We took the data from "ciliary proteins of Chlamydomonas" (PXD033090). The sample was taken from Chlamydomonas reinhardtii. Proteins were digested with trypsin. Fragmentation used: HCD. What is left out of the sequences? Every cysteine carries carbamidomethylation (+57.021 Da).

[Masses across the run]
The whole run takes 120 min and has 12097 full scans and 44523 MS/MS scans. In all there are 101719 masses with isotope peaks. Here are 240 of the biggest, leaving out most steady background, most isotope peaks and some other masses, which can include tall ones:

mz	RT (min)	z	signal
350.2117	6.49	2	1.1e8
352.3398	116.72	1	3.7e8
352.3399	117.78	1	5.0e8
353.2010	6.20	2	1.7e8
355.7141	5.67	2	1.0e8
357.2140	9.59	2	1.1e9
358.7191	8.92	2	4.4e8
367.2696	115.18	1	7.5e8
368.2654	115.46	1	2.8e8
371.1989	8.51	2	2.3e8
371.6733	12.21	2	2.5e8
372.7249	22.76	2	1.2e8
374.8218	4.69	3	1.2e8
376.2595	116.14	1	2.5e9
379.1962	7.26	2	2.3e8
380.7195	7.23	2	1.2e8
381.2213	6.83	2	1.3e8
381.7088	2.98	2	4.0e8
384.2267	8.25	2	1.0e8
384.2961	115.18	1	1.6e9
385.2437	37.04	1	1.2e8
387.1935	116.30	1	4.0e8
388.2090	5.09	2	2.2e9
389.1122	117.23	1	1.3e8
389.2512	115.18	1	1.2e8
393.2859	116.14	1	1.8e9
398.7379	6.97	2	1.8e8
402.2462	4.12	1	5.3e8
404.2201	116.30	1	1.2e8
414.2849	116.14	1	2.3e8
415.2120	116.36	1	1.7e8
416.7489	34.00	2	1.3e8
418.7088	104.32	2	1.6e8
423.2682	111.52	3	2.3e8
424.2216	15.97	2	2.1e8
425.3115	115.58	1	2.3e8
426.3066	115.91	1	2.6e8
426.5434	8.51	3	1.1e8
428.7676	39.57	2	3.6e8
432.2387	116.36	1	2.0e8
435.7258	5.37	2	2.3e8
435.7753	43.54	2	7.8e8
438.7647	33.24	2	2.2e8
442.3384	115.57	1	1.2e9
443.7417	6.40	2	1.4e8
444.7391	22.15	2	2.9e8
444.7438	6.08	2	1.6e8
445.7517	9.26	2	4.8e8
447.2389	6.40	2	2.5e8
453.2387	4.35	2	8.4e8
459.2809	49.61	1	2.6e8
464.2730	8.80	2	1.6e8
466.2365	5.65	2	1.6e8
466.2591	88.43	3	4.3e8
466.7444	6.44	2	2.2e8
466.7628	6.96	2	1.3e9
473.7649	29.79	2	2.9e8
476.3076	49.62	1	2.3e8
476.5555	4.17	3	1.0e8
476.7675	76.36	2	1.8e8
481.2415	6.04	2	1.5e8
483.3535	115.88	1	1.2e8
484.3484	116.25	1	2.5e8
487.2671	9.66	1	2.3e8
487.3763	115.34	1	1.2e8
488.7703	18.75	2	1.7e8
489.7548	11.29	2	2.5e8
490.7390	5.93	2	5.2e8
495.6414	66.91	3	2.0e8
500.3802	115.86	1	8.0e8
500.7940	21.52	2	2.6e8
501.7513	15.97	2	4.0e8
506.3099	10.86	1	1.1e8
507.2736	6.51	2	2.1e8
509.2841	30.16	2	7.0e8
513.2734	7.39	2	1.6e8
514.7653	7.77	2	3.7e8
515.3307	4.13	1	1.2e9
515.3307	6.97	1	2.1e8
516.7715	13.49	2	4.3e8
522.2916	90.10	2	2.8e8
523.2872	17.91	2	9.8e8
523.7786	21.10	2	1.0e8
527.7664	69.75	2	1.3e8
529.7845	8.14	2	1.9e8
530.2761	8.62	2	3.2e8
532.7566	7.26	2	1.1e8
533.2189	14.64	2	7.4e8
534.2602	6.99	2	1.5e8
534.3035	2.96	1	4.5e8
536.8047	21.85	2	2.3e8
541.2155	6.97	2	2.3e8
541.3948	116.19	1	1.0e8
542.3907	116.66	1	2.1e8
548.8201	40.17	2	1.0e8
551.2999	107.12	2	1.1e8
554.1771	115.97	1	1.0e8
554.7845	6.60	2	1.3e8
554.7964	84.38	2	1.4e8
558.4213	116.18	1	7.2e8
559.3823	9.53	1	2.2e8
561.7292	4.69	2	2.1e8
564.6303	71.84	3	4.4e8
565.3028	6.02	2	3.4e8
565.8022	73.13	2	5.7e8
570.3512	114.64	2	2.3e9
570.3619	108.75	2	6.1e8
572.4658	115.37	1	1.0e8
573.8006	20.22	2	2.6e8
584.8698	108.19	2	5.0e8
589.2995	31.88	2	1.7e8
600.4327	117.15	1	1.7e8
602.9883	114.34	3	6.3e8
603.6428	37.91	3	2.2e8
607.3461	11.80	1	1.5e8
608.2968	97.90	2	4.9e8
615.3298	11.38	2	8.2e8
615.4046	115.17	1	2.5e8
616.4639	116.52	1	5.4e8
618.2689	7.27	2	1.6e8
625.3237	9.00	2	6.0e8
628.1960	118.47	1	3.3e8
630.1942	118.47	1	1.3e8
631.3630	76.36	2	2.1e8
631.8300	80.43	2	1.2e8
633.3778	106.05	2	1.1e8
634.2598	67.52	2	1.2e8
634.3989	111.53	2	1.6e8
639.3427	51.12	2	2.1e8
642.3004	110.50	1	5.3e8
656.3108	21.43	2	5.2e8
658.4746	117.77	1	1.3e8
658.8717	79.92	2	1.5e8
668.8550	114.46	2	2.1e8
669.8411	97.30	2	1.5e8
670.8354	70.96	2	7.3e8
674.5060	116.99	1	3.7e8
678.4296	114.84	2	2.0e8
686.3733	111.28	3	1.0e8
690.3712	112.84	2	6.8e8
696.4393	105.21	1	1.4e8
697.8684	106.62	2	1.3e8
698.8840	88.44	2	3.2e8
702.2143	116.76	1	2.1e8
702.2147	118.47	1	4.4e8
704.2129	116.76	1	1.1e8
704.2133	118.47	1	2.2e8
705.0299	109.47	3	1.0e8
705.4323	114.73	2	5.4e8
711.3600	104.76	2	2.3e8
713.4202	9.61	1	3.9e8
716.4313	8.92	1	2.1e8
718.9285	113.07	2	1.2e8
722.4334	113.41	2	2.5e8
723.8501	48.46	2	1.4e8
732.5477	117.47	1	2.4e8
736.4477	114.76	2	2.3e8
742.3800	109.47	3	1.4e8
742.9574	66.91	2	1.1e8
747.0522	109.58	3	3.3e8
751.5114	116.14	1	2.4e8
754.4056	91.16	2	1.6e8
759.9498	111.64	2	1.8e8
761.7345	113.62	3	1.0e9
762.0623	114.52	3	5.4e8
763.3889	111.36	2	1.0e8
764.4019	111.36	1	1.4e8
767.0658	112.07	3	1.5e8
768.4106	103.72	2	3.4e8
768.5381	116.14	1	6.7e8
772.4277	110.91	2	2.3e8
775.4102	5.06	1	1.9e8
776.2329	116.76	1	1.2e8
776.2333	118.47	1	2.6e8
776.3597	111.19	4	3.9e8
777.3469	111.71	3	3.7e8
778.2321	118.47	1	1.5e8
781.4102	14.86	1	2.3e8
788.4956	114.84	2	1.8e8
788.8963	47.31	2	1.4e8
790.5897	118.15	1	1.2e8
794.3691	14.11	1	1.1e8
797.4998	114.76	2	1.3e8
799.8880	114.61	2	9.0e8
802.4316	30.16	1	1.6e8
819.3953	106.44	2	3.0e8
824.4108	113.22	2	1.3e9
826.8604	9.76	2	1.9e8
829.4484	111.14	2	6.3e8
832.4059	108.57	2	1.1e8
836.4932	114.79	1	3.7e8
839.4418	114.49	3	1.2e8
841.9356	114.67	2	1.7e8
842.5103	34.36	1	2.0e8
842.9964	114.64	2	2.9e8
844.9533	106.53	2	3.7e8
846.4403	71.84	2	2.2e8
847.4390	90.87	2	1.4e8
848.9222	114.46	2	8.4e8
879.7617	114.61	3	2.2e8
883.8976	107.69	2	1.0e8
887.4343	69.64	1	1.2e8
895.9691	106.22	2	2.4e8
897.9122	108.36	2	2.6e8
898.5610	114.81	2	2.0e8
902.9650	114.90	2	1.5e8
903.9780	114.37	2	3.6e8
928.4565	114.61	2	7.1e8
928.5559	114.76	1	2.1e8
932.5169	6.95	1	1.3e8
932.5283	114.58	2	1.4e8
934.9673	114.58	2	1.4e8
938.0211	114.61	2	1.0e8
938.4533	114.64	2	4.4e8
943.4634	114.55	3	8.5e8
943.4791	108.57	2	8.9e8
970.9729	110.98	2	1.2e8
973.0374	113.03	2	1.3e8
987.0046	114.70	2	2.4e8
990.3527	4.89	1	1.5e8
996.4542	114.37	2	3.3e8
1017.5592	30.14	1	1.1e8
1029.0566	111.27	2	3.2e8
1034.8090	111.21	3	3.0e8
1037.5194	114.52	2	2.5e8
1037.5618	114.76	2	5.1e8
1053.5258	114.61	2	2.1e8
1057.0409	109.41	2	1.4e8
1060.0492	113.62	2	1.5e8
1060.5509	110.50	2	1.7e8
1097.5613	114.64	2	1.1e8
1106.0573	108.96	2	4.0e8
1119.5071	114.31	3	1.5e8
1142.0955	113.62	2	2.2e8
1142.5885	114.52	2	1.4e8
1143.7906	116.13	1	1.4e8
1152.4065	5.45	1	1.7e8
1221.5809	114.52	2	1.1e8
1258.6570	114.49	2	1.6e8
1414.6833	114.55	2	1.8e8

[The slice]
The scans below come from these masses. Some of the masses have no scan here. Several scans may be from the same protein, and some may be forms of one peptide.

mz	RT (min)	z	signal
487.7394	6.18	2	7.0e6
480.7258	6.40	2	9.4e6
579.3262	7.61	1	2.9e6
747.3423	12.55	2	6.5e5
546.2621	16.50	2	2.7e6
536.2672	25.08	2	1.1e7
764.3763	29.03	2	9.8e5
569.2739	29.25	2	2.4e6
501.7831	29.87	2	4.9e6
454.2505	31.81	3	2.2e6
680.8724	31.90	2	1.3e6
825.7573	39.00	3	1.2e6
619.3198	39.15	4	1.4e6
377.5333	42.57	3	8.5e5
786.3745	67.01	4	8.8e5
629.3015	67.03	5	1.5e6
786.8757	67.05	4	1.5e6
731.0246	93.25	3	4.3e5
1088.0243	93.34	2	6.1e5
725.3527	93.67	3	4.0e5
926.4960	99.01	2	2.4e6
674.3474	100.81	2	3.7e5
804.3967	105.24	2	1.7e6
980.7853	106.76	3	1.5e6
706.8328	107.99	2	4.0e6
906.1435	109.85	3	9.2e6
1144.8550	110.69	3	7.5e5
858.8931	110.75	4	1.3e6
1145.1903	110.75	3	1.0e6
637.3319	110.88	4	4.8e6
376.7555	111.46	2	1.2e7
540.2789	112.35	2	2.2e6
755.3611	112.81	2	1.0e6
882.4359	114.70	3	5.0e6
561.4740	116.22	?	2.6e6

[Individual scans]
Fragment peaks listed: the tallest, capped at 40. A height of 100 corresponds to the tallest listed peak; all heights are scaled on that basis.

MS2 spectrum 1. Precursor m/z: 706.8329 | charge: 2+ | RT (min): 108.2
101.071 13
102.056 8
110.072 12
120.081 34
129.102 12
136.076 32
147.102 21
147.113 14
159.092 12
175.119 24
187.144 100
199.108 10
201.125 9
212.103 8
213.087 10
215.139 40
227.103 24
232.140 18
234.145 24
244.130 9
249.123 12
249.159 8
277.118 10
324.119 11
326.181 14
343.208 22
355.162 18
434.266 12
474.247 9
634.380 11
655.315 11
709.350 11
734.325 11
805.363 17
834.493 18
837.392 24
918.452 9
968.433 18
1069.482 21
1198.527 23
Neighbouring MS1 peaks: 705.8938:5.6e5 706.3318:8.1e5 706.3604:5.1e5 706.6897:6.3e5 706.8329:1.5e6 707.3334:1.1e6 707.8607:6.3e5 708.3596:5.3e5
Match: TLETMESFMPAR
Match probability: 99%
Interpreted peaks: 175.119 [y1]; 343.208 [y3]; 474.247 [y4]; 837.392 [y7]; 968.433 [y8]; 1069.482 [y9]; 1198.527 [y10]; 215.139 [b2]; 326.181 [y3-NH3]; 187.144 [a2]; 102.056 [immonium E]; 120.081 [immonium F]

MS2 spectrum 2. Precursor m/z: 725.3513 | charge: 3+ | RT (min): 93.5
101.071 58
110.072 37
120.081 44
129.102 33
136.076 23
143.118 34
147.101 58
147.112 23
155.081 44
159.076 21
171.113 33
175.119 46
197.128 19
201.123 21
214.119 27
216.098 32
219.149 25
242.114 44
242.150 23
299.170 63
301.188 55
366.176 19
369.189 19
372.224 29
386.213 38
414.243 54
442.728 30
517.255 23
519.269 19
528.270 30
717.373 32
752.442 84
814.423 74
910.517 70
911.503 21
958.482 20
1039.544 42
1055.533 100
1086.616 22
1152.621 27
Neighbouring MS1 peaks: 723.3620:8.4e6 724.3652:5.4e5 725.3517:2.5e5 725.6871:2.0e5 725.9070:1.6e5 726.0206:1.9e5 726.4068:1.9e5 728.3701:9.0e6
Match: ASTGTVGMGAASGAPGSPSLMPNR
Match probability: 90%
Interpreted peaks: 175.119 [y1]; 386.213 [y3]; 717.373 [y6]; 814.423 [y7]; 958.482 [y9]; 1055.533 [y10]; 528.270 [y10++]; 159.076 [b2]; 517.255 [b6]; 369.189 [y3-NH3]; 519.269 [y10-H2O++]; 242.114 [b3-H2O]; 216.098 [internal-ASG]

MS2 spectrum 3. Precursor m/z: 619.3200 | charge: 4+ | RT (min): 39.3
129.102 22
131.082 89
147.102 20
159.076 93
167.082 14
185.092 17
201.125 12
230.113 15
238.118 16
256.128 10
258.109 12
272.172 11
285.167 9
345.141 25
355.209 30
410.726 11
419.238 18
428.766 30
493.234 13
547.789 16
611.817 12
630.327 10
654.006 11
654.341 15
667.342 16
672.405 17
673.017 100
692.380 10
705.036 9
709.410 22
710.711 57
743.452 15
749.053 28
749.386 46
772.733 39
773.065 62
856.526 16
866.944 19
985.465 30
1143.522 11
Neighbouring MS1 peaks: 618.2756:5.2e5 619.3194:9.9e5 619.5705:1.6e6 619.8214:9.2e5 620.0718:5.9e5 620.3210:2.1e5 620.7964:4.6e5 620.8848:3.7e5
Match: SAADLGARPPSAGTGAGAEQPPSRPR
Match probability: 90%
Interpreted peaks: 272.172 [y2]; 709.410 [y6]; 355.209 [y6++]; 419.238 [y7++]; 611.817 [y12++]; 866.944 [y18++]; 630.327 [y19+++]; 654.006 [y20+++]; 673.017 [y21+++]; 710.711 [y22+++]; 749.053 [y23+++]; 772.733 [y24+++]; 159.076 [b2]; 230.113 [b3]; 345.141 [b4]; 547.789 [b12++]; 692.380 [y6-NH3]; 410.726 [y7-NH3++]; 131.082 [a2]; 167.082 [internal-PS-H2O]; 185.092 [internal-PS]; 238.118 [internal-PSA-H2O]; 256.128 [internal-PSA]; 258.109 [internal-EQ]; 285.167 [internal-GAR]; 654.341 [y20+++ M+1]; 749.386 [y23+++ M+1]; 773.065 [y24+++ M+1]

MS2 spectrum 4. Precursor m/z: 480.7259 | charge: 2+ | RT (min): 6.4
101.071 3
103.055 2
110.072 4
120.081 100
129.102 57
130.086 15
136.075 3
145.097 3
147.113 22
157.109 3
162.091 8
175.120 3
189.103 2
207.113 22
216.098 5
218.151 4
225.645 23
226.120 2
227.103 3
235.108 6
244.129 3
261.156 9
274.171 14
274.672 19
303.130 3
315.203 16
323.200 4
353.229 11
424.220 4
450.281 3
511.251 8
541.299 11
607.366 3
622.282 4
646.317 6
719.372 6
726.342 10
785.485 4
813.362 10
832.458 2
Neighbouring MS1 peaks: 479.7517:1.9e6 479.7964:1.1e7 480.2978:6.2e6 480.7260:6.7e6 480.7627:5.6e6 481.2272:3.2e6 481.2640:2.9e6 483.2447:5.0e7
Match: FSSQSYNK
Match probability: 99%
Interpreted peaks: 147.113 [y1]; 261.156 [y2]; 424.220 [y3]; 511.251 [y4]; 726.342 [y6]; 235.108 [b2]; 129.102 [y1-H2O]; 130.086 [y1-NH3]; 244.129 [y2-NH3]; 622.282 [y5-NH3]; 207.113 [a2]; 216.098 [internal-SQ]; 303.130 [internal-SSQ]; 101.071 [immonium Q]; 120.081 [immonium F]; 136.075 [immonium Y]

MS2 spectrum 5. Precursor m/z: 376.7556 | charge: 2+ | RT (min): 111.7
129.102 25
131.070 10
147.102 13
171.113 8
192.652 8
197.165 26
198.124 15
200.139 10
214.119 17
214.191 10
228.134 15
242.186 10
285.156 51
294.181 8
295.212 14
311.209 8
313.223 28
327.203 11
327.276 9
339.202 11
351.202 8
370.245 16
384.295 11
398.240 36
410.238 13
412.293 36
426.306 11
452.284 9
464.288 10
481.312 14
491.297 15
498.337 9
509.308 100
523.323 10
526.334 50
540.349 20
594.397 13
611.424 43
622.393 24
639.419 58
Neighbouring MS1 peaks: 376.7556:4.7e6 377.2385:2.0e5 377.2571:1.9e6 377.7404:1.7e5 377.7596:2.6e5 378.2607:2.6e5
Match: ILGPKPK
Match probability: 45%
Other candidates: LGIKPPK (5%); LGLKPPK (5%); IGIKPPK (5%)
Interpreted peaks (best match): 526.334 [y5]; 639.419 [y6]; 129.102 [y1-H2O]; 452.284 [y4-NH3]; 509.308 [y5-NH3]; 622.393 [y6-NH3]

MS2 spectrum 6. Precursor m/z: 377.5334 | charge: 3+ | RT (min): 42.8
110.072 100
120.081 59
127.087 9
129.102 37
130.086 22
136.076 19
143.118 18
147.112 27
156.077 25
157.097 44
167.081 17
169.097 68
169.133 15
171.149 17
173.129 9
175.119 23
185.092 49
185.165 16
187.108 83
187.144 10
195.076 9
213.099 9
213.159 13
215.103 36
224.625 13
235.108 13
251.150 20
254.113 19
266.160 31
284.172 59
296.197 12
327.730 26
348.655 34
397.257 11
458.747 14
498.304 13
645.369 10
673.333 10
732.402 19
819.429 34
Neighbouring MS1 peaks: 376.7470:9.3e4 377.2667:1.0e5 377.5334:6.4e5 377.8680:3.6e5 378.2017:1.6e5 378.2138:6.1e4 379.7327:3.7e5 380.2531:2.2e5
Match: VDPSSFTLHK
Match probability: 99%
Interpreted peaks: 147.112 [y1]; 284.172 [y2]; 397.257 [y3]; 498.304 [y4]; 645.369 [y5]; 732.402 [y6]; 819.429 [y7]; 458.747 [y8++]; 215.103 [b2]; 129.102 [y1-H2O]; 130.086 [y1-NH3]; 266.160 [y2-H2O]; 187.108 [a2]; 157.097 [internal-PS-CO]; 167.081 [internal-PS-H2O]; 185.092 [internal-PS]; 235.108 [internal-SF]; 251.150 [internal-LH]; 110.072 [immonium H]; 120.081 [immonium F]

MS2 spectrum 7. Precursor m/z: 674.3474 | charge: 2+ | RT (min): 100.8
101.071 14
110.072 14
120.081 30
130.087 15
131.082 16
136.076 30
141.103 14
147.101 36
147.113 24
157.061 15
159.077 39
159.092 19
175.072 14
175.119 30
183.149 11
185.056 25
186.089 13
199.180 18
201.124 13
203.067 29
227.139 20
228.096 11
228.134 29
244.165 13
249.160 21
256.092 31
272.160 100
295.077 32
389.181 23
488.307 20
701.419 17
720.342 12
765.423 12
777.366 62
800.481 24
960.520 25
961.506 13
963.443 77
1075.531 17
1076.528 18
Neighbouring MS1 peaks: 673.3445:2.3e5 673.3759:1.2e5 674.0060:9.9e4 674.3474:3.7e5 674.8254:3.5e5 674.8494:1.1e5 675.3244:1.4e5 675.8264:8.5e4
Match: SALIWGMNSNVR
Match probability: 99%
Interpreted peaks: 175.119 [y1]; 720.342 [y6]; 777.366 [y7]; 963.443 [y8]; 1076.528 [y9]; 159.077 [b2]; 272.160 [b3]; 131.082 [a2]; 244.165 [a3]; 159.092 [immonium W]

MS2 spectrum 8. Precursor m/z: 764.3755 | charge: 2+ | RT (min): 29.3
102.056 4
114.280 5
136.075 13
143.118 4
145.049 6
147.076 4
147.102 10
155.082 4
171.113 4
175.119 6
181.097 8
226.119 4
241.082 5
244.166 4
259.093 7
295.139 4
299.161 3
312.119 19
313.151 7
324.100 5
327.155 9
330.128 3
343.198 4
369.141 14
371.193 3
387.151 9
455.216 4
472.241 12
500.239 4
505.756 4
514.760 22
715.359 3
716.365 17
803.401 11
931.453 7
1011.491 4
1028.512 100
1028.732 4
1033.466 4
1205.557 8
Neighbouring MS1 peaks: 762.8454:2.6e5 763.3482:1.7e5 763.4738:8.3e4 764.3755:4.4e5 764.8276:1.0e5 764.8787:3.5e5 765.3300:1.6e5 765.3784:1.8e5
Match: EEAGLPGASPSATNAR
Match probability: 99%
Interpreted peaks: 175.119 [y1]; 716.365 [y7]; 803.401 [y8]; 931.453 [y10]; 1028.512 [y11]; 514.760 [y11++]; 259.093 [b2]; 330.128 [b3]; 387.151 [b4]; 500.239 [b5]; 1011.491 [y11-NH3]; 505.756 [y11-H2O++]; 241.082 [b2-H2O]; 312.119 [b3-H2O]; 369.141 [b4-H2O]; 102.056 [a1]; 472.241 [a5]; 143.118 [internal-GL-CO]; 155.082 [internal-PG]; 171.113 [internal-GL]; 226.119 [internal-PGA]; 313.151 [internal-PGAS]; 371.193 [internal-EAGL]

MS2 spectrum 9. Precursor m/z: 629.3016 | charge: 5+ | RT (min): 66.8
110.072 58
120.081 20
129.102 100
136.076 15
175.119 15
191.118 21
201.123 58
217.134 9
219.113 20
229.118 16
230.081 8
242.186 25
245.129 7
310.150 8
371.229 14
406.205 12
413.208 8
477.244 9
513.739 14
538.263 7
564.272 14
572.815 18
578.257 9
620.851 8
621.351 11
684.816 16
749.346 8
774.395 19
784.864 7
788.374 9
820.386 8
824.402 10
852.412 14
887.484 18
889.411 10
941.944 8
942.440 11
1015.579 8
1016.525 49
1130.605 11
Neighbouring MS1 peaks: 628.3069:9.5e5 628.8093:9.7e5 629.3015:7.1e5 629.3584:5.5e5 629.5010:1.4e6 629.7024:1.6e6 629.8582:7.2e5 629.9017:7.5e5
Match: DLATHLGAEAGSHPFAAGAGGVEHSTHSASSGR
Match probability: 90%
Interpreted peaks: 175.119 [y1]; 406.205 [y4]; 477.244 [y5]; 564.272 [y6]; 889.411 [y9]; 513.739 [y10++]; 578.257 [y11++]; 684.816 [y14++]; 941.944 [y20++]; 229.118 [b2]; 538.263 [b5]; 788.374 [b16++]; 852.412 [b18++]; 201.123 [a2]; 191.118 [internal-FA-CO]; 217.134 [internal-PF-CO]; 219.113 [internal-FA]; 245.129 [internal-PF]; 310.150 [internal-ATH]; 110.072 [immonium H]; 120.081 [immonium F]; 942.440 [y20++ M+1]

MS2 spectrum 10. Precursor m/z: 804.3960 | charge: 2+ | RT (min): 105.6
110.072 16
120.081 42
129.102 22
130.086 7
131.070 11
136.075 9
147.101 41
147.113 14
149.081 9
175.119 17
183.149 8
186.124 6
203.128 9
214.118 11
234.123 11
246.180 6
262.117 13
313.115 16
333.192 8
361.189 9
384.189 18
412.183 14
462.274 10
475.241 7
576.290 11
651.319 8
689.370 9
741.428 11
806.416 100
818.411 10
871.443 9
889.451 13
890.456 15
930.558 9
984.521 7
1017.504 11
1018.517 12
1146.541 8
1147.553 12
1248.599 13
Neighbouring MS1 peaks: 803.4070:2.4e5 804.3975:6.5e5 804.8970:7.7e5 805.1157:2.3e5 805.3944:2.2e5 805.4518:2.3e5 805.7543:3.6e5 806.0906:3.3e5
Match: VGGFTEQAELTWNR
Match probability: 99%
Interpreted peaks: 175.119 [y1]; 475.241 [y3]; 576.290 [y4]; 689.370 [y5]; 818.411 [y6]; 889.451 [y7]; 1017.504 [y8]; 1146.541 [y9]; 214.118 [b3]; 361.189 [b4]; 871.443 [y7-H2O]; 129.102 [a2]; 186.124 [a3]; 333.192 [a4]; 262.117 [internal-GGF]; 120.081 [immonium F]

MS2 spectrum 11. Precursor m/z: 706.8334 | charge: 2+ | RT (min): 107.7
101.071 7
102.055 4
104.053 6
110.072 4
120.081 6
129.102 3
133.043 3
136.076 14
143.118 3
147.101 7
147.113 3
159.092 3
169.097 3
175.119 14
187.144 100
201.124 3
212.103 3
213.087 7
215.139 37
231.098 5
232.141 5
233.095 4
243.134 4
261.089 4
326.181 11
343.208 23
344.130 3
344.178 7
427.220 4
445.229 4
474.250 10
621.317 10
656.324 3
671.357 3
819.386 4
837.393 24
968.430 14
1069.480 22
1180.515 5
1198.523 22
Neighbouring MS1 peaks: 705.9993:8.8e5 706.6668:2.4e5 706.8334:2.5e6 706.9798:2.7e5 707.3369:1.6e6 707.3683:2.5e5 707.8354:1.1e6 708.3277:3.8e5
The same precursor as scan 1. The peaks in common include that scan's b2, y1, y3, y4, y7, y8, y9 and y10.
Match: TLETMESFMPAR
Match probability: 99%
Interpreted peaks: 175.119 [y1]; 343.208 [y3]; 474.250 [y4]; 621.317 [y5]; 837.393 [y7]; 968.430 [y8]; 1069.480 [y9]; 1198.523 [y10]; 215.139 [b2]; 344.178 [b3]; 445.229 [b4]; 326.181 [y3-NH3]; 819.386 [y7-H2O]; 1180.515 [y10-H2O]; 427.220 [b4-H2O]; 187.144 [a2]; 169.097 [internal-PA]; 213.087 [internal-ET-H2O]; 231.098 [internal-ET]; 233.095 [internal-TM]; 243.134 [internal-LE]; 261.089 [internal-ME]; 102.055 [immonium E]; 104.053 [immonium M]; 120.081 [immonium F]

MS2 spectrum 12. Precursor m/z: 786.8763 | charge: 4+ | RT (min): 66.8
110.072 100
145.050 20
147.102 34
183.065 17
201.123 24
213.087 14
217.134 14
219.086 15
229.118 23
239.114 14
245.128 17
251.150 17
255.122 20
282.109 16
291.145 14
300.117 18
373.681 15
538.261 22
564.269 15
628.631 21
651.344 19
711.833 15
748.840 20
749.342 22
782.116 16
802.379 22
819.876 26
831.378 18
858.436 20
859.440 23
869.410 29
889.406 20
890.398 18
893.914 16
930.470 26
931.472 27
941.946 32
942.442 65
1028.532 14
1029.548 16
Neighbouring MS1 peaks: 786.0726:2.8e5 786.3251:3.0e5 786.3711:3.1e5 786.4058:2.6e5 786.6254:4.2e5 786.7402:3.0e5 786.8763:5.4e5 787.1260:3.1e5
Match: DLATHLGAEAGSHPFAAGAGGVEHSTHSASSGR with an M+2 precursor
Match probability: 90%
Interpreted peaks: 564.269 [y6]; 802.379 [y8]; 889.406 [y9]; 748.840 [y16++]; 819.876 [y18++]; 941.946 [y20++]; 831.378 [y27+++]; 229.118 [b2]; 538.261 [b5]; 651.344 [b6]; 201.123 [a2]; 782.116 [prec-NH3++++]; 217.134 [internal-PF-CO]; 239.114 [internal-TH]; 245.128 [internal-PF]; 251.150 [internal-HL]; 110.072 [immonium H]; 749.342 [y16++ M+1]; 942.442 [y20++ M+1]

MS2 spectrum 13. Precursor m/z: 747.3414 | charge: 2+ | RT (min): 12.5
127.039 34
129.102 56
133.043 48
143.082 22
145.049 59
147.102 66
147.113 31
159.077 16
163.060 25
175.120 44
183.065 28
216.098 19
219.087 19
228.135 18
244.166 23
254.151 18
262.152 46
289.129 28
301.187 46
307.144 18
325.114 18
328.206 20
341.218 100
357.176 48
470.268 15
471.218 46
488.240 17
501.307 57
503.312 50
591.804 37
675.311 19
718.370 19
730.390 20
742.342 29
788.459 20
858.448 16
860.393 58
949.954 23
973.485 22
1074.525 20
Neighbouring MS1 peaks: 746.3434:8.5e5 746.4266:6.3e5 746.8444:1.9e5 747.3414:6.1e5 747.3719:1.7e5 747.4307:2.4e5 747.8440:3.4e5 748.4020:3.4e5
Match: SACTTLGQSSCPPK
Match probability: 99%
Interpreted peaks: 147.113 [y1]; 244.166 [y2]; 341.218 [y3]; 675.311 [y6]; 860.393 [y8]; 973.485 [y9]; 1074.525 [y10]; 159.077 [b2]; 129.102 [y1-H2O]; 133.043 [immonium C(cam)]

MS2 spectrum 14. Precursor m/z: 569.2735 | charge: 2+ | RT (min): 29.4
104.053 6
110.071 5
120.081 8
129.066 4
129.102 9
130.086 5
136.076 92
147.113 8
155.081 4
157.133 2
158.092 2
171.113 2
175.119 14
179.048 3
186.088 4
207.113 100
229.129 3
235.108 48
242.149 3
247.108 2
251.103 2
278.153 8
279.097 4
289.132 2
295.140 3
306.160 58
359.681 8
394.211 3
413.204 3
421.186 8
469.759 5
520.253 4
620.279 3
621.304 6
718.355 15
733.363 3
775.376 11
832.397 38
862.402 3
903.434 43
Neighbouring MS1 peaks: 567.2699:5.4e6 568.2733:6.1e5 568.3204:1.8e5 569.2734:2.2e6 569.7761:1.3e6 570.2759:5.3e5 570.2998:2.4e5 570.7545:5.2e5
Match: AYAGGPTVDMR
Match probability: 99%
Interpreted peaks: 175.119 [y1]; 306.160 [y2]; 421.186 [y3]; 520.253 [y4]; 621.304 [y5]; 718.355 [y6]; 359.681 [y6++]; 775.376 [y7]; 903.434 [y9]; 235.108 [b2]; 158.092 [y1-NH3]; 289.132 [y2-NH3]; 207.113 [a2]; 278.153 [a3]; 129.066 [internal-AG]; 155.081 [internal-GP]; 186.088 [internal-AGG]; 413.204 [internal-PTVD]; 104.053 [immonium M]; 136.076 [immonium Y]

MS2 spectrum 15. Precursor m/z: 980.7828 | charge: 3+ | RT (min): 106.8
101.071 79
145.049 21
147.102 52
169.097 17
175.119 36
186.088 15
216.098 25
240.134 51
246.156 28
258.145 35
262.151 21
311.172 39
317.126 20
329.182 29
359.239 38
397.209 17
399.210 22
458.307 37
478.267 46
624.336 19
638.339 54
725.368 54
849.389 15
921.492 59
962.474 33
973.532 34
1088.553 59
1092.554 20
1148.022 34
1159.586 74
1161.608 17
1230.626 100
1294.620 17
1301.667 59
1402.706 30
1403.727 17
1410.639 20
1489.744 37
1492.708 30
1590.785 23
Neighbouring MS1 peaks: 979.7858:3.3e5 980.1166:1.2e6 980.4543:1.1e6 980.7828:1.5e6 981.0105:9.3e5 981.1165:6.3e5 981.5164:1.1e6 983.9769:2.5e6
Match: LSQMGQPALDEMEVDSDGNPVSPAAHSR with an M+2 precursor
Match probability: 75%
Other candidates: LSQMGQ(deam)PALDEMEVDSDGNPVSPAAHSR with an M+1 precursor (5%)
Interpreted peaks (best match): 175.119 [y1]; 262.151 [y2]; 399.210 [y3]; 638.339 [y6]; 725.368 [y7]; 921.492 [y9]; 1092.554 [y11]; 1294.620 [y13]; 329.182 [b3]; 311.172 [b3-H2O]; 240.134 [internal-PAA]; 317.126 [internal-QMG]; 397.209 [internal-PALD]; 101.071 [immonium Q]

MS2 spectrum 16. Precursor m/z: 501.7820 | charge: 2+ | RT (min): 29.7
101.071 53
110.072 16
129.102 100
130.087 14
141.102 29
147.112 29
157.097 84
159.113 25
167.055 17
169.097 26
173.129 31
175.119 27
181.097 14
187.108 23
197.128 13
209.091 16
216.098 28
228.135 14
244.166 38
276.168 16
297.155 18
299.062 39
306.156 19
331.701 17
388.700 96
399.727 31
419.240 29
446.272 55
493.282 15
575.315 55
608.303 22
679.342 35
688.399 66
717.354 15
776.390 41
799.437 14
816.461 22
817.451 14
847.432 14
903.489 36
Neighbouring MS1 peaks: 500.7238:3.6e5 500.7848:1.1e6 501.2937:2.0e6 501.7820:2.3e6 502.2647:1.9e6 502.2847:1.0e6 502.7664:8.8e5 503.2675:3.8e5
Match: VSQLEGLTR
Match probability: 99%
Interpreted peaks: 175.119 [y1]; 276.168 [y2]; 446.272 [y4]; 575.315 [y5]; 688.399 [y6]; 816.461 [y7]; 903.489 [y8]; 187.108 [b2]; 799.437 [y7-NH3]; 399.727 [y7-H2O++]; 169.097 [b2-H2O]; 297.155 [b3-H2O]; 159.113 [a2]; 101.071 [immonium Q]

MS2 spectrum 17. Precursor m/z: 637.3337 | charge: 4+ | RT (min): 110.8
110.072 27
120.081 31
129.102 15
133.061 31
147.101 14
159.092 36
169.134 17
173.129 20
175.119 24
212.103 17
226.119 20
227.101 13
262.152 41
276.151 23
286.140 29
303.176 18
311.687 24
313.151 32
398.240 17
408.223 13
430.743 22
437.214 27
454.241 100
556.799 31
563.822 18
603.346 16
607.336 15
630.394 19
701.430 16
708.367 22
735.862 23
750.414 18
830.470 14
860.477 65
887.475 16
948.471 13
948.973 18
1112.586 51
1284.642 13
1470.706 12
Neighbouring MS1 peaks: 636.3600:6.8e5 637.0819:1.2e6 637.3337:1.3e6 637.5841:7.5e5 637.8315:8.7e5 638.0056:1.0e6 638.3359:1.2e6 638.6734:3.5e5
Match: NKPNPVPSAGIWGDPQHFVLESR with an M+1 precursor
Match probability: 99%
Interpreted peaks: 175.119 [y1]; 262.152 [y2]; 603.346 [y5]; 750.414 [y6]; 887.475 [y7]; 1112.586 [y9]; 556.799 [y9++]; 1284.642 [y11]; 1470.706 [y12]; 735.862 [y12++]; 948.471 [y17++]; 454.241 [b4]; 276.151 [b5++]; 226.119 [b2-NH3]; 437.214 [b4-NH3]; 212.103 [internal-PN]; 313.151 [internal-PSAG]; 408.223 [internal-PNPV]; 110.072 [immonium H]; 120.081 [immonium F]; 159.092 [immonium W]; 948.973 [y17++ M+1]

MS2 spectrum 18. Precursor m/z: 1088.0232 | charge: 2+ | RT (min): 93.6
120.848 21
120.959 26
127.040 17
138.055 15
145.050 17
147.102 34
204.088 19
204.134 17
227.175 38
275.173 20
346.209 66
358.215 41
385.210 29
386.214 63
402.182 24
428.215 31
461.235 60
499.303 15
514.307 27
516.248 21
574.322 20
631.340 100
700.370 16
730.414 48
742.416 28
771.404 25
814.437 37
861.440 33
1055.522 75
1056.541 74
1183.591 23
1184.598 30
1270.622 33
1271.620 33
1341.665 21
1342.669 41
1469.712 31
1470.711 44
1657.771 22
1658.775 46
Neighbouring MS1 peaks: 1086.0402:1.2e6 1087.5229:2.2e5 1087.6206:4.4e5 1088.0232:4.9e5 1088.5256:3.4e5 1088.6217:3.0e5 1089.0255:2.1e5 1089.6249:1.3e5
Match: ASTGTVGMGAASGAPGSPSLMPNR with an M+1 precursor
Match probability: 90%
Interpreted peaks: 386.214 [y3]; 814.437 [y7]; 1055.522 [y10]; 1183.591 [y12]; 1270.622 [y13]; 1341.665 [y14]; 1469.712 [y16]; 1657.771 [b20]; 385.210 [internal-SPSL]; 1184.598 [y12 M+1]; 1271.620 [y13 M+1]; 1342.669 [y14 M+1]; 1470.711 [y16 M+1]; 1658.775 [b20 M+1]

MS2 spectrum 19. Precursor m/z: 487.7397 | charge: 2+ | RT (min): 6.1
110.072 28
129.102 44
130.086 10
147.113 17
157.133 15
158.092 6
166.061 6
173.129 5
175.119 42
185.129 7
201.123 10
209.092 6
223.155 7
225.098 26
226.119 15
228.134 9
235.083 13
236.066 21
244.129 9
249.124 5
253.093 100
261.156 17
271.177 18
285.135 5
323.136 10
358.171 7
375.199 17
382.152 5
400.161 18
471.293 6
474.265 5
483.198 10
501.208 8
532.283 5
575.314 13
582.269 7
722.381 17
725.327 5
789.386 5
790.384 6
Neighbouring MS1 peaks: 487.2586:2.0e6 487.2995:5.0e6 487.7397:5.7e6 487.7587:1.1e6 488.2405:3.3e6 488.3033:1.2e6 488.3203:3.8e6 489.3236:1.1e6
Match: DHFTVNNK
Match probability: 99%
Interpreted peaks: 147.113 [y1]; 261.156 [y2]; 375.199 [y3]; 474.265 [y4]; 575.314 [y5]; 722.381 [y6]; 253.093 [b2]; 400.161 [b3]; 501.208 [b4]; 129.102 [y1-H2O]; 130.086 [y1-NH3]; 244.129 [y2-NH3]; 358.171 [y3-NH3]; 235.083 [b2-H2O]; 382.152 [b3-H2O]; 483.198 [b4-H2O]; 582.269 [b5-H2O]; 225.098 [a2]; 173.129 [internal-TV-CO]; 201.123 [internal-TV]; 249.124 [internal-FT]; 285.135 [internal-HF]; 110.072 [immonium H]

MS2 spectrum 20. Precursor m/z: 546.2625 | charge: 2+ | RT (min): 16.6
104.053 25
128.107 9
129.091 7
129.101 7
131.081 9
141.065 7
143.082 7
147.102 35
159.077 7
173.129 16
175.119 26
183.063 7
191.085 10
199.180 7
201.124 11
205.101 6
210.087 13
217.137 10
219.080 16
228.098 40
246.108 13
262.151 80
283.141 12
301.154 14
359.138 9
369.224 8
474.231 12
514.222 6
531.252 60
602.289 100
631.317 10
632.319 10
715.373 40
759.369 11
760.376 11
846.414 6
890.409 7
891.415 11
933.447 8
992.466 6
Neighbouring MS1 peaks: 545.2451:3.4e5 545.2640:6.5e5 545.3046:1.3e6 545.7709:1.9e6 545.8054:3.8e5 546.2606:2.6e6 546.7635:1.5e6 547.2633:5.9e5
Match: GTSMIAGPDSR
Match probability: 99%
Interpreted peaks: 175.119 [y1]; 262.151 [y2]; 474.231 [y4]; 531.252 [y5]; 602.289 [y6]; 715.373 [y7]; 846.414 [y8]; 933.447 [y9]; 159.077 [b2]; 246.108 [b3]; 514.222 [y5-NH3]; 141.065 [b2-H2O]; 228.098 [b3-H2O]; 359.138 [b4-H2O]; 131.081 [a2]; 191.085 [internal-SM-CO]; 219.080 [internal-SM]; 104.053 [immonium M]

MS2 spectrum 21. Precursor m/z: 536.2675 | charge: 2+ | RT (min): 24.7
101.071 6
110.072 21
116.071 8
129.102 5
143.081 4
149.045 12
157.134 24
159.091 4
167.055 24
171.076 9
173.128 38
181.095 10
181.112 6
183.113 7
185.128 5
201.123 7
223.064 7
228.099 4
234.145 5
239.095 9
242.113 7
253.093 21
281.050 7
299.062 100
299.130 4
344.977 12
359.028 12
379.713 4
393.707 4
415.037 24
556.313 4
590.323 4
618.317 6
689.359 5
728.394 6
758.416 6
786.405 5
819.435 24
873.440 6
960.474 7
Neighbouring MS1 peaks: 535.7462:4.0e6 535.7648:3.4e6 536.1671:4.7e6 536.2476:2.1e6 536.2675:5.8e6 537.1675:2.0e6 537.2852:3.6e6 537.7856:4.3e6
Match: HDPESLAFR
Match probability: 60%
Interpreted peaks: 819.435 [y7]; 253.093 [b2]; 110.072 [immonium H]

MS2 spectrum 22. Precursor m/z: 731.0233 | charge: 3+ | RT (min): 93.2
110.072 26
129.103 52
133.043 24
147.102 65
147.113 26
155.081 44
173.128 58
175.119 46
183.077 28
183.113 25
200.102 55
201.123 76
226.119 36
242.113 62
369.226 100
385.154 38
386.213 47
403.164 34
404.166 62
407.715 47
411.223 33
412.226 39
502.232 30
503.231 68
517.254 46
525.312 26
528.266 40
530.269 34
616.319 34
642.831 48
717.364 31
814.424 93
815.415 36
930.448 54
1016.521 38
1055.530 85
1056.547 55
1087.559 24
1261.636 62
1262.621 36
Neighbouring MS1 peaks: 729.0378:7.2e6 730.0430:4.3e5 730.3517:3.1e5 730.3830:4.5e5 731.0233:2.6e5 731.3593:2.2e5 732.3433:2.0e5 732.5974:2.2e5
Match: ASTGTVGM(ox)GAASGAPGSPSLMPNR with an M+1 precursor
Match probability: 90%
Interpreted peaks: 175.119 [y1]; 386.213 [y3]; 717.364 [y6]; 814.424 [y7]; 407.715 [y7++]; 1055.530 [y10]; 528.266 [y10++]; 517.254 [b6]; 242.113 [b3-H2O]; 200.102 [internal-GAA]; 226.119 [internal-GAP]

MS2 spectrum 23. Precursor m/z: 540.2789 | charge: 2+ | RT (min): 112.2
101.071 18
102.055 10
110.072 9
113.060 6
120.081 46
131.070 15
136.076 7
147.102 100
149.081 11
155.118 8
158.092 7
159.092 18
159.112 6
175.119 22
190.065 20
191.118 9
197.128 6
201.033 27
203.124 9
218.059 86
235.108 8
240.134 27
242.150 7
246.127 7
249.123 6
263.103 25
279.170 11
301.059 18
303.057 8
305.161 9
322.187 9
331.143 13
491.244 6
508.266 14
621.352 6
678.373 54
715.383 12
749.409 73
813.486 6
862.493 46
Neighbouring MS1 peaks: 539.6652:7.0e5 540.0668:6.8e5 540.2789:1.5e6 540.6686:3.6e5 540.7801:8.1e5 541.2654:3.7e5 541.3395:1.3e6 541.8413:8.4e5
Match: GCLAGLWFR
Match probability: 99%
Interpreted peaks: 175.119 [y1]; 322.187 [y2]; 508.266 [y3]; 621.352 [y4]; 678.373 [y5]; 749.409 [y6]; 862.493 [y7]; 218.059 [b2]; 331.143 [b3]; 158.092 [y1-NH3]; 305.161 [y2-NH3]; 491.244 [y3-NH3]; 190.065 [a2]; 242.150 [internal-LAG]; 120.081 [immonium F]; 159.092 [immonium W]

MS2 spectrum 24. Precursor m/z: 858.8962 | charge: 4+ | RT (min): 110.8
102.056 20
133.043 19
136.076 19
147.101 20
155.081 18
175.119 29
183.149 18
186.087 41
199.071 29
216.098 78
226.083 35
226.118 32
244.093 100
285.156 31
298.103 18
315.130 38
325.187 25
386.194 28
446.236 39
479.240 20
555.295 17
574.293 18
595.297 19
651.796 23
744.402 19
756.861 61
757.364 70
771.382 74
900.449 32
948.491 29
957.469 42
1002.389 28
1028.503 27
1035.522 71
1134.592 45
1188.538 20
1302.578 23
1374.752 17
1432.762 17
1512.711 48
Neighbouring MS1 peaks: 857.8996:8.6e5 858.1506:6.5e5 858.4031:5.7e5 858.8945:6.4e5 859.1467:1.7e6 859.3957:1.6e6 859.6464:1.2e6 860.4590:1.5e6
Match: NEADCGEASFTRPDGTVIPLNCAGPAHAYWR
Match probability: 90%
Interpreted peaks: 175.119 [y1]; 595.297 [y4]; 900.449 [y7]; 957.469 [y8]; 479.240 [y8++]; 1028.503 [y9]; 1188.538 [y10]; 1302.578 [y11]; 651.796 [y11++]; 1512.711 [y13]; 756.861 [y13++]; 244.093 [b2]; 315.130 [b3]; 226.083 [b2-H2O]; 298.103 [b3-NH3]; 216.098 [a2]; 155.081 [internal-GP]; 226.118 [internal-AGP]; 325.187 [internal-PLN]; 102.056 [immonium E]; 133.043 [immonium C(cam)]; 136.076 [immonium Y]; 757.364 [y13++ M+1]

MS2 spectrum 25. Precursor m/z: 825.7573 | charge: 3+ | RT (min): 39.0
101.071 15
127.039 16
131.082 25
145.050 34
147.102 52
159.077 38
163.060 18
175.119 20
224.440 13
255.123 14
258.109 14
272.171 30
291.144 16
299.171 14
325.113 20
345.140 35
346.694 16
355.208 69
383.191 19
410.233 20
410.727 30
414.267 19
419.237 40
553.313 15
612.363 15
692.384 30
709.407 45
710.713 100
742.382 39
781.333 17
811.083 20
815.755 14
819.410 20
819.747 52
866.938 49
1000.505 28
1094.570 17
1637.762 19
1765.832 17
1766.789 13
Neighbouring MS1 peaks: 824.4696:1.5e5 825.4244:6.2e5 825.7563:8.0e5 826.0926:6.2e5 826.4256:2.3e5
Match: SAADLGARPPSAGTGAGAEQPPSRPR with an M+1 precursor
Match probability: 90%
Interpreted peaks: 175.119 [y1]; 272.171 [y2]; 612.363 [y5]; 709.407 [y6]; 355.208 [y6++]; 419.237 [y7++]; 866.938 [y18++]; 159.077 [b2]; 345.140 [b4]; 742.382 [b8]; 1094.570 [b12]; 1637.762 [b19]; 1765.832 [b20]; 692.384 [y6-NH3]; 346.694 [y6-NH3++]; 410.233 [y7-H2O++]; 410.727 [y7-NH3++]; 1000.505 [y21-NH3++]; 131.082 [a2]; 819.747 [prec-NH3+++]; 258.109 [internal-EQ]; 101.071 [immonium Q]

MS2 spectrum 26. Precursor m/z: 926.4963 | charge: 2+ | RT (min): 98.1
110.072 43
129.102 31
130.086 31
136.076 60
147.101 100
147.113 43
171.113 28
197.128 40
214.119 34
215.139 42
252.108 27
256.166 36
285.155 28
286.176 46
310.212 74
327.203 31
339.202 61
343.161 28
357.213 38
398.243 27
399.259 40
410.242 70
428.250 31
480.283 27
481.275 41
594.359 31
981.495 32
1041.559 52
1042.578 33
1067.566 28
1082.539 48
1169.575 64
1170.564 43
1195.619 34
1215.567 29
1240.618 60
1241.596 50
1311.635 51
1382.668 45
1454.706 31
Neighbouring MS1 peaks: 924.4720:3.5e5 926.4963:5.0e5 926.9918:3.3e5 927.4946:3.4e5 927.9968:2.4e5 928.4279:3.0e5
Match: unidentified

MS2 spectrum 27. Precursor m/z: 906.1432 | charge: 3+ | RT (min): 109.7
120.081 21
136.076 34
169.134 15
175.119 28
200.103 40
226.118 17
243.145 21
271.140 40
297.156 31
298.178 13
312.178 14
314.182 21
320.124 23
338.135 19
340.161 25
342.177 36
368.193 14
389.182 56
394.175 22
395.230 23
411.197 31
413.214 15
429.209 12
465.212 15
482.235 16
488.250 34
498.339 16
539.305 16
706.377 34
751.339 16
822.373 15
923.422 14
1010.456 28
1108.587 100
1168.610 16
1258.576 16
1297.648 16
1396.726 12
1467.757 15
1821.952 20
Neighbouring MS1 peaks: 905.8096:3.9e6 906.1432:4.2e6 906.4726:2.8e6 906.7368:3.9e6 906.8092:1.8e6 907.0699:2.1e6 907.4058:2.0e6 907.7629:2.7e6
Match: AAGAAASPPVTPSAVAVESTNEVVNIHR with an M+1 precursor
Match probability: 90%
Interpreted peaks: 175.119 [y1]; 312.178 [y2]; 539.305 [y4]; 1168.610 [y10]; 1297.648 [y11]; 1396.726 [y12]; 1467.757 [y13]; 1821.952 [y17]; 1108.587 [y21++]; 200.103 [b3]; 271.140 [b4]; 342.177 [b5]; 413.214 [b6]; 482.235 [b7-H2O]; 243.145 [a4]; 314.182 [a5]; 298.178 [internal-PVT]; 395.230 [internal-PPVT]

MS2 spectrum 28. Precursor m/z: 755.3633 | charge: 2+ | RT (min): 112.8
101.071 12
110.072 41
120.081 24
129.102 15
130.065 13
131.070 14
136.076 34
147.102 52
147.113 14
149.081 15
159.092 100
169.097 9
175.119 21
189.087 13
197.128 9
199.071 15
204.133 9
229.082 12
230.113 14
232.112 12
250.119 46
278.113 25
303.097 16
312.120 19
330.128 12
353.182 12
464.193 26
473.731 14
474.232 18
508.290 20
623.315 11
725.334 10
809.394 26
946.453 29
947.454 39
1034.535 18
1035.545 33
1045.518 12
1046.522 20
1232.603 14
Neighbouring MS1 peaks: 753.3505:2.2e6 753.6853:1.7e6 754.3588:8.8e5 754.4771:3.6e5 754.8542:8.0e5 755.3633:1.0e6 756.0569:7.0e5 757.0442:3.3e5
Match: NYWVHWDSVFR with an M+1 precursor
Match probability: 99%
Interpreted peaks: 175.119 [y1]; 508.290 [y4]; 623.315 [y5]; 809.394 [y6]; 946.453 [y7]; 473.731 [y7++]; 1045.518 [y8]; 278.113 [b2]; 464.193 [b3]; 250.119 [a2]; 110.072 [immonium H]; 120.081 [immonium F]; 136.076 [immonium Y]; 159.092 [immonium W]; 474.232 [y7++ M+1]; 947.454 [y7 M+1]; 1046.522 [y8 M+1]

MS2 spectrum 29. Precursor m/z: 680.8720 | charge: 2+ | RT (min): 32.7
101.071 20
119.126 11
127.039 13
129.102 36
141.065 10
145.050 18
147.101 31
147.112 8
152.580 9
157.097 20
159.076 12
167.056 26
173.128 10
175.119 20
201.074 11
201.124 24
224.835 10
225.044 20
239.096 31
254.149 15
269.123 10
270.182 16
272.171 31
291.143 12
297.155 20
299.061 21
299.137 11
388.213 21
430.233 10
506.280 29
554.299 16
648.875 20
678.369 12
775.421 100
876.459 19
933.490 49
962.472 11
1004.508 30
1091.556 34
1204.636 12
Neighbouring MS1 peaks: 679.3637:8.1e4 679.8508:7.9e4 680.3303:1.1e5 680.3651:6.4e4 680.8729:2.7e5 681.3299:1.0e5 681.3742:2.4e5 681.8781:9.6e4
Match: GVLSAGTPTAPHPR
Match probability: 99%
Interpreted peaks: 175.119 [y1]; 272.171 [y2]; 506.280 [y4]; 678.369 [y6]; 775.421 [y7]; 388.213 [y7++]; 876.459 [y8]; 933.490 [y9]; 1004.508 [y10]; 1091.556 [y11]; 1204.636 [y12]; 157.097 [b2]; 270.182 [b3]; 129.102 [a2]; 141.065 [internal-SA-H2O]; 159.076 [internal-SA]; 173.128 [internal-LS-CO]; 201.124 [internal-LS]

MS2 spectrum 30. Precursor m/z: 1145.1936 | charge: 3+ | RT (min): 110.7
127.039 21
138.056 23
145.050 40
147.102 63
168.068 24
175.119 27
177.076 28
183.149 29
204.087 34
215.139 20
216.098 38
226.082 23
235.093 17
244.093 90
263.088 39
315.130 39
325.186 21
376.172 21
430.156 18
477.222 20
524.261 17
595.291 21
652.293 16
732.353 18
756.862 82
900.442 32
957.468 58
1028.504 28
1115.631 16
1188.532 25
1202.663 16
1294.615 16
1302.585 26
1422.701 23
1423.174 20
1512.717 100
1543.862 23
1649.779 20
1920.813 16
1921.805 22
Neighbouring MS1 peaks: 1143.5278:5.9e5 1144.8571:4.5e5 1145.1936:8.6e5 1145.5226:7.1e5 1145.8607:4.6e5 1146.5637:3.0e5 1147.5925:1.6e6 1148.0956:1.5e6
Match: NEADCGEASFTRPDGTVIPLNCAGPAHAYWR with an M+1 precursor
Match probability: 90%
Interpreted peaks: 175.119 [y1]; 524.261 [y3]; 595.291 [y4]; 732.353 [y5]; 900.442 [y7]; 957.468 [y8]; 1028.504 [y9]; 1188.532 [y10]; 1302.585 [y11]; 1512.717 [y13]; 756.862 [y13++]; 244.093 [b2]; 315.130 [b3]; 430.156 [b4]; 1920.813 [b18]; 226.082 [b2-H2O]; 216.098 [a2]; 325.186 [internal-PLN]; 1921.805 [b18 M+1]

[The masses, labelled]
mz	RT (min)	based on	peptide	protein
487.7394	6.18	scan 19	DHFTVNNK	Fibrocystin-L (A0A2K3DKH4)
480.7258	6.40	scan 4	FSSQSYNK	Fibrocystin-L (A0A2K3DKH4)
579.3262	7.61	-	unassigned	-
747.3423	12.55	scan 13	SACTTLGQSSCPPK	Fibrocystin-L (A0A2K3DKH4)
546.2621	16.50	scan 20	GTSMIAGPDSR	Fibrocystin-L (A0A2K3DKH4)
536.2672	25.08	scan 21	HDPESLAFR (uncertain)	Fibrocystin-L (A0A2K3DKH4), if the peptide is right
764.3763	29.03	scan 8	EEAGLPGASPSATNAR	Fibrocystin-L (A0A2K3DKH4)
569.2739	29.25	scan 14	AYAGGPTVDMR	Fibrocystin-L (A0A2K3DKH4)
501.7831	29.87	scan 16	VSQLEGLTR	Fibrocystin-L (A0A2K3DKH4)
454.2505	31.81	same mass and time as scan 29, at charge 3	GVLSAGTPTAPHPR	Fibrocystin-L (A0A2K3DKH4)
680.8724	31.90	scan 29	GVLSAGTPTAPHPR	Fibrocystin-L (A0A2K3DKH4)
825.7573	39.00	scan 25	SAADLGARPPSAGTGAGAEQPPSRPR with an M+1 precursor	Fibrocystin-L (A0A2K3DKH4)
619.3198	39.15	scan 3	SAADLGARPPSAGTGAGAEQPPSRPR	Fibrocystin-L (A0A2K3DKH4)
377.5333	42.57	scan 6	VDPSSFTLHK	Fibrocystin-L (A0A2K3DKH4)
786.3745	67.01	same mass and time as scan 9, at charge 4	DLATHLGAEAGSHPFAAGAGGVEHSTHSASSGR	Fibrocystin-L (A0A2K3DKH4)
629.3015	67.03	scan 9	DLATHLGAEAGSHPFAAGAGGVEHSTHSASSGR	Fibrocystin-L (A0A2K3DKH4)
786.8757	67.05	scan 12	DLATHLGAEAGSHPFAAGAGGVEHSTHSASSGR with an M+2 precursor	Fibrocystin-L (A0A2K3DKH4)
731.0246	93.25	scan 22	ASTGTVGM(ox)GAASGAPGSPSLMPNR with an M+1 precursor	Fibrocystin-L (A0A2K3DKH4)
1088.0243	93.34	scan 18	ASTGTVGMGAASGAPGSPSLMPNR with an M+1 precursor	Fibrocystin-L (A0A2K3DKH4)
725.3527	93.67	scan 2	ASTGTVGMGAASGAPGSPSLMPNR	Fibrocystin-L (A0A2K3DKH4)
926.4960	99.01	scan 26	unassigned	-
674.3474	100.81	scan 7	SALIWGMNSNVR	Fibrocystin-L (A0A2K3DKH4)
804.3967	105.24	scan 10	VGGFTEQAELTWNR	Fibrocystin-L (A0A2K3DKH4)
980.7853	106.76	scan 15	LSQMGQPALDEMEVDSDGNPVSPAAHSR with an M+2 precursor (uncertain)	Fibrocystin-L (A0A2K3DKH4)
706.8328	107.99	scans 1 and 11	TLETMESFMPAR	Fibrocystin-L (A0A2K3DKH4)
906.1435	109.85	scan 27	AAGAAASPPVTPSAVAVESTNEVVNIHR with an M+1 precursor	Fibrocystin-L (A0A2K3DKH4)
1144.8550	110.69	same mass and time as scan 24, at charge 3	NEADCGEASFTRPDGTVIPLNCAGPAHAYWR	Fibrocystin-L (A0A2K3DKH4)
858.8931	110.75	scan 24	NEADCGEASFTRPDGTVIPLNCAGPAHAYWR	Fibrocystin-L (A0A2K3DKH4)
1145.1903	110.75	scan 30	NEADCGEASFTRPDGTVIPLNCAGPAHAYWR with an M+1 precursor	Fibrocystin-L (A0A2K3DKH4)
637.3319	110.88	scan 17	NKPNPVPSAGIWGDPQHFVLESR with an M+1 precursor	Fibrocystin-L (A0A2K3DKH4)
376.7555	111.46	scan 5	ILGPKPK (only a guess)	-
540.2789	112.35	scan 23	GCLAGLWFR	Fibrocystin-L (A0A2K3DKH4)
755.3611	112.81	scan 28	NYWVHWDSVFR with an M+1 precursor	Fibrocystin-L (A0A2K3DKH4)
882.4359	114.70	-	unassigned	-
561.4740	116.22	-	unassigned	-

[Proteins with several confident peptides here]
- Scans 1, 2, 3, 4, 6, 7, 8, 9, 10, 11, 12, 13, 14, 15, 16, 17, 18, 19, 20, 22, 23, 24, 25, 27, 28, 29 and 30: 21 peptides of Fibrocystin-L (CHLRE_07g340450v5, A0A2K3DKH4). These scans cover residues 3051-3071, 3092-3099, 3251-3264, 3384-3394, 3491-3502, 3609-3617, 3673-3686, 3699-3720, 3828-3858, 3927-3949, 4423-4438, 4496-4523, 4654-4686, 4688-4696, 4766-4805, 4810-4844 and 4847-4872 of its 4952 residues. Scan 21 may belong here too.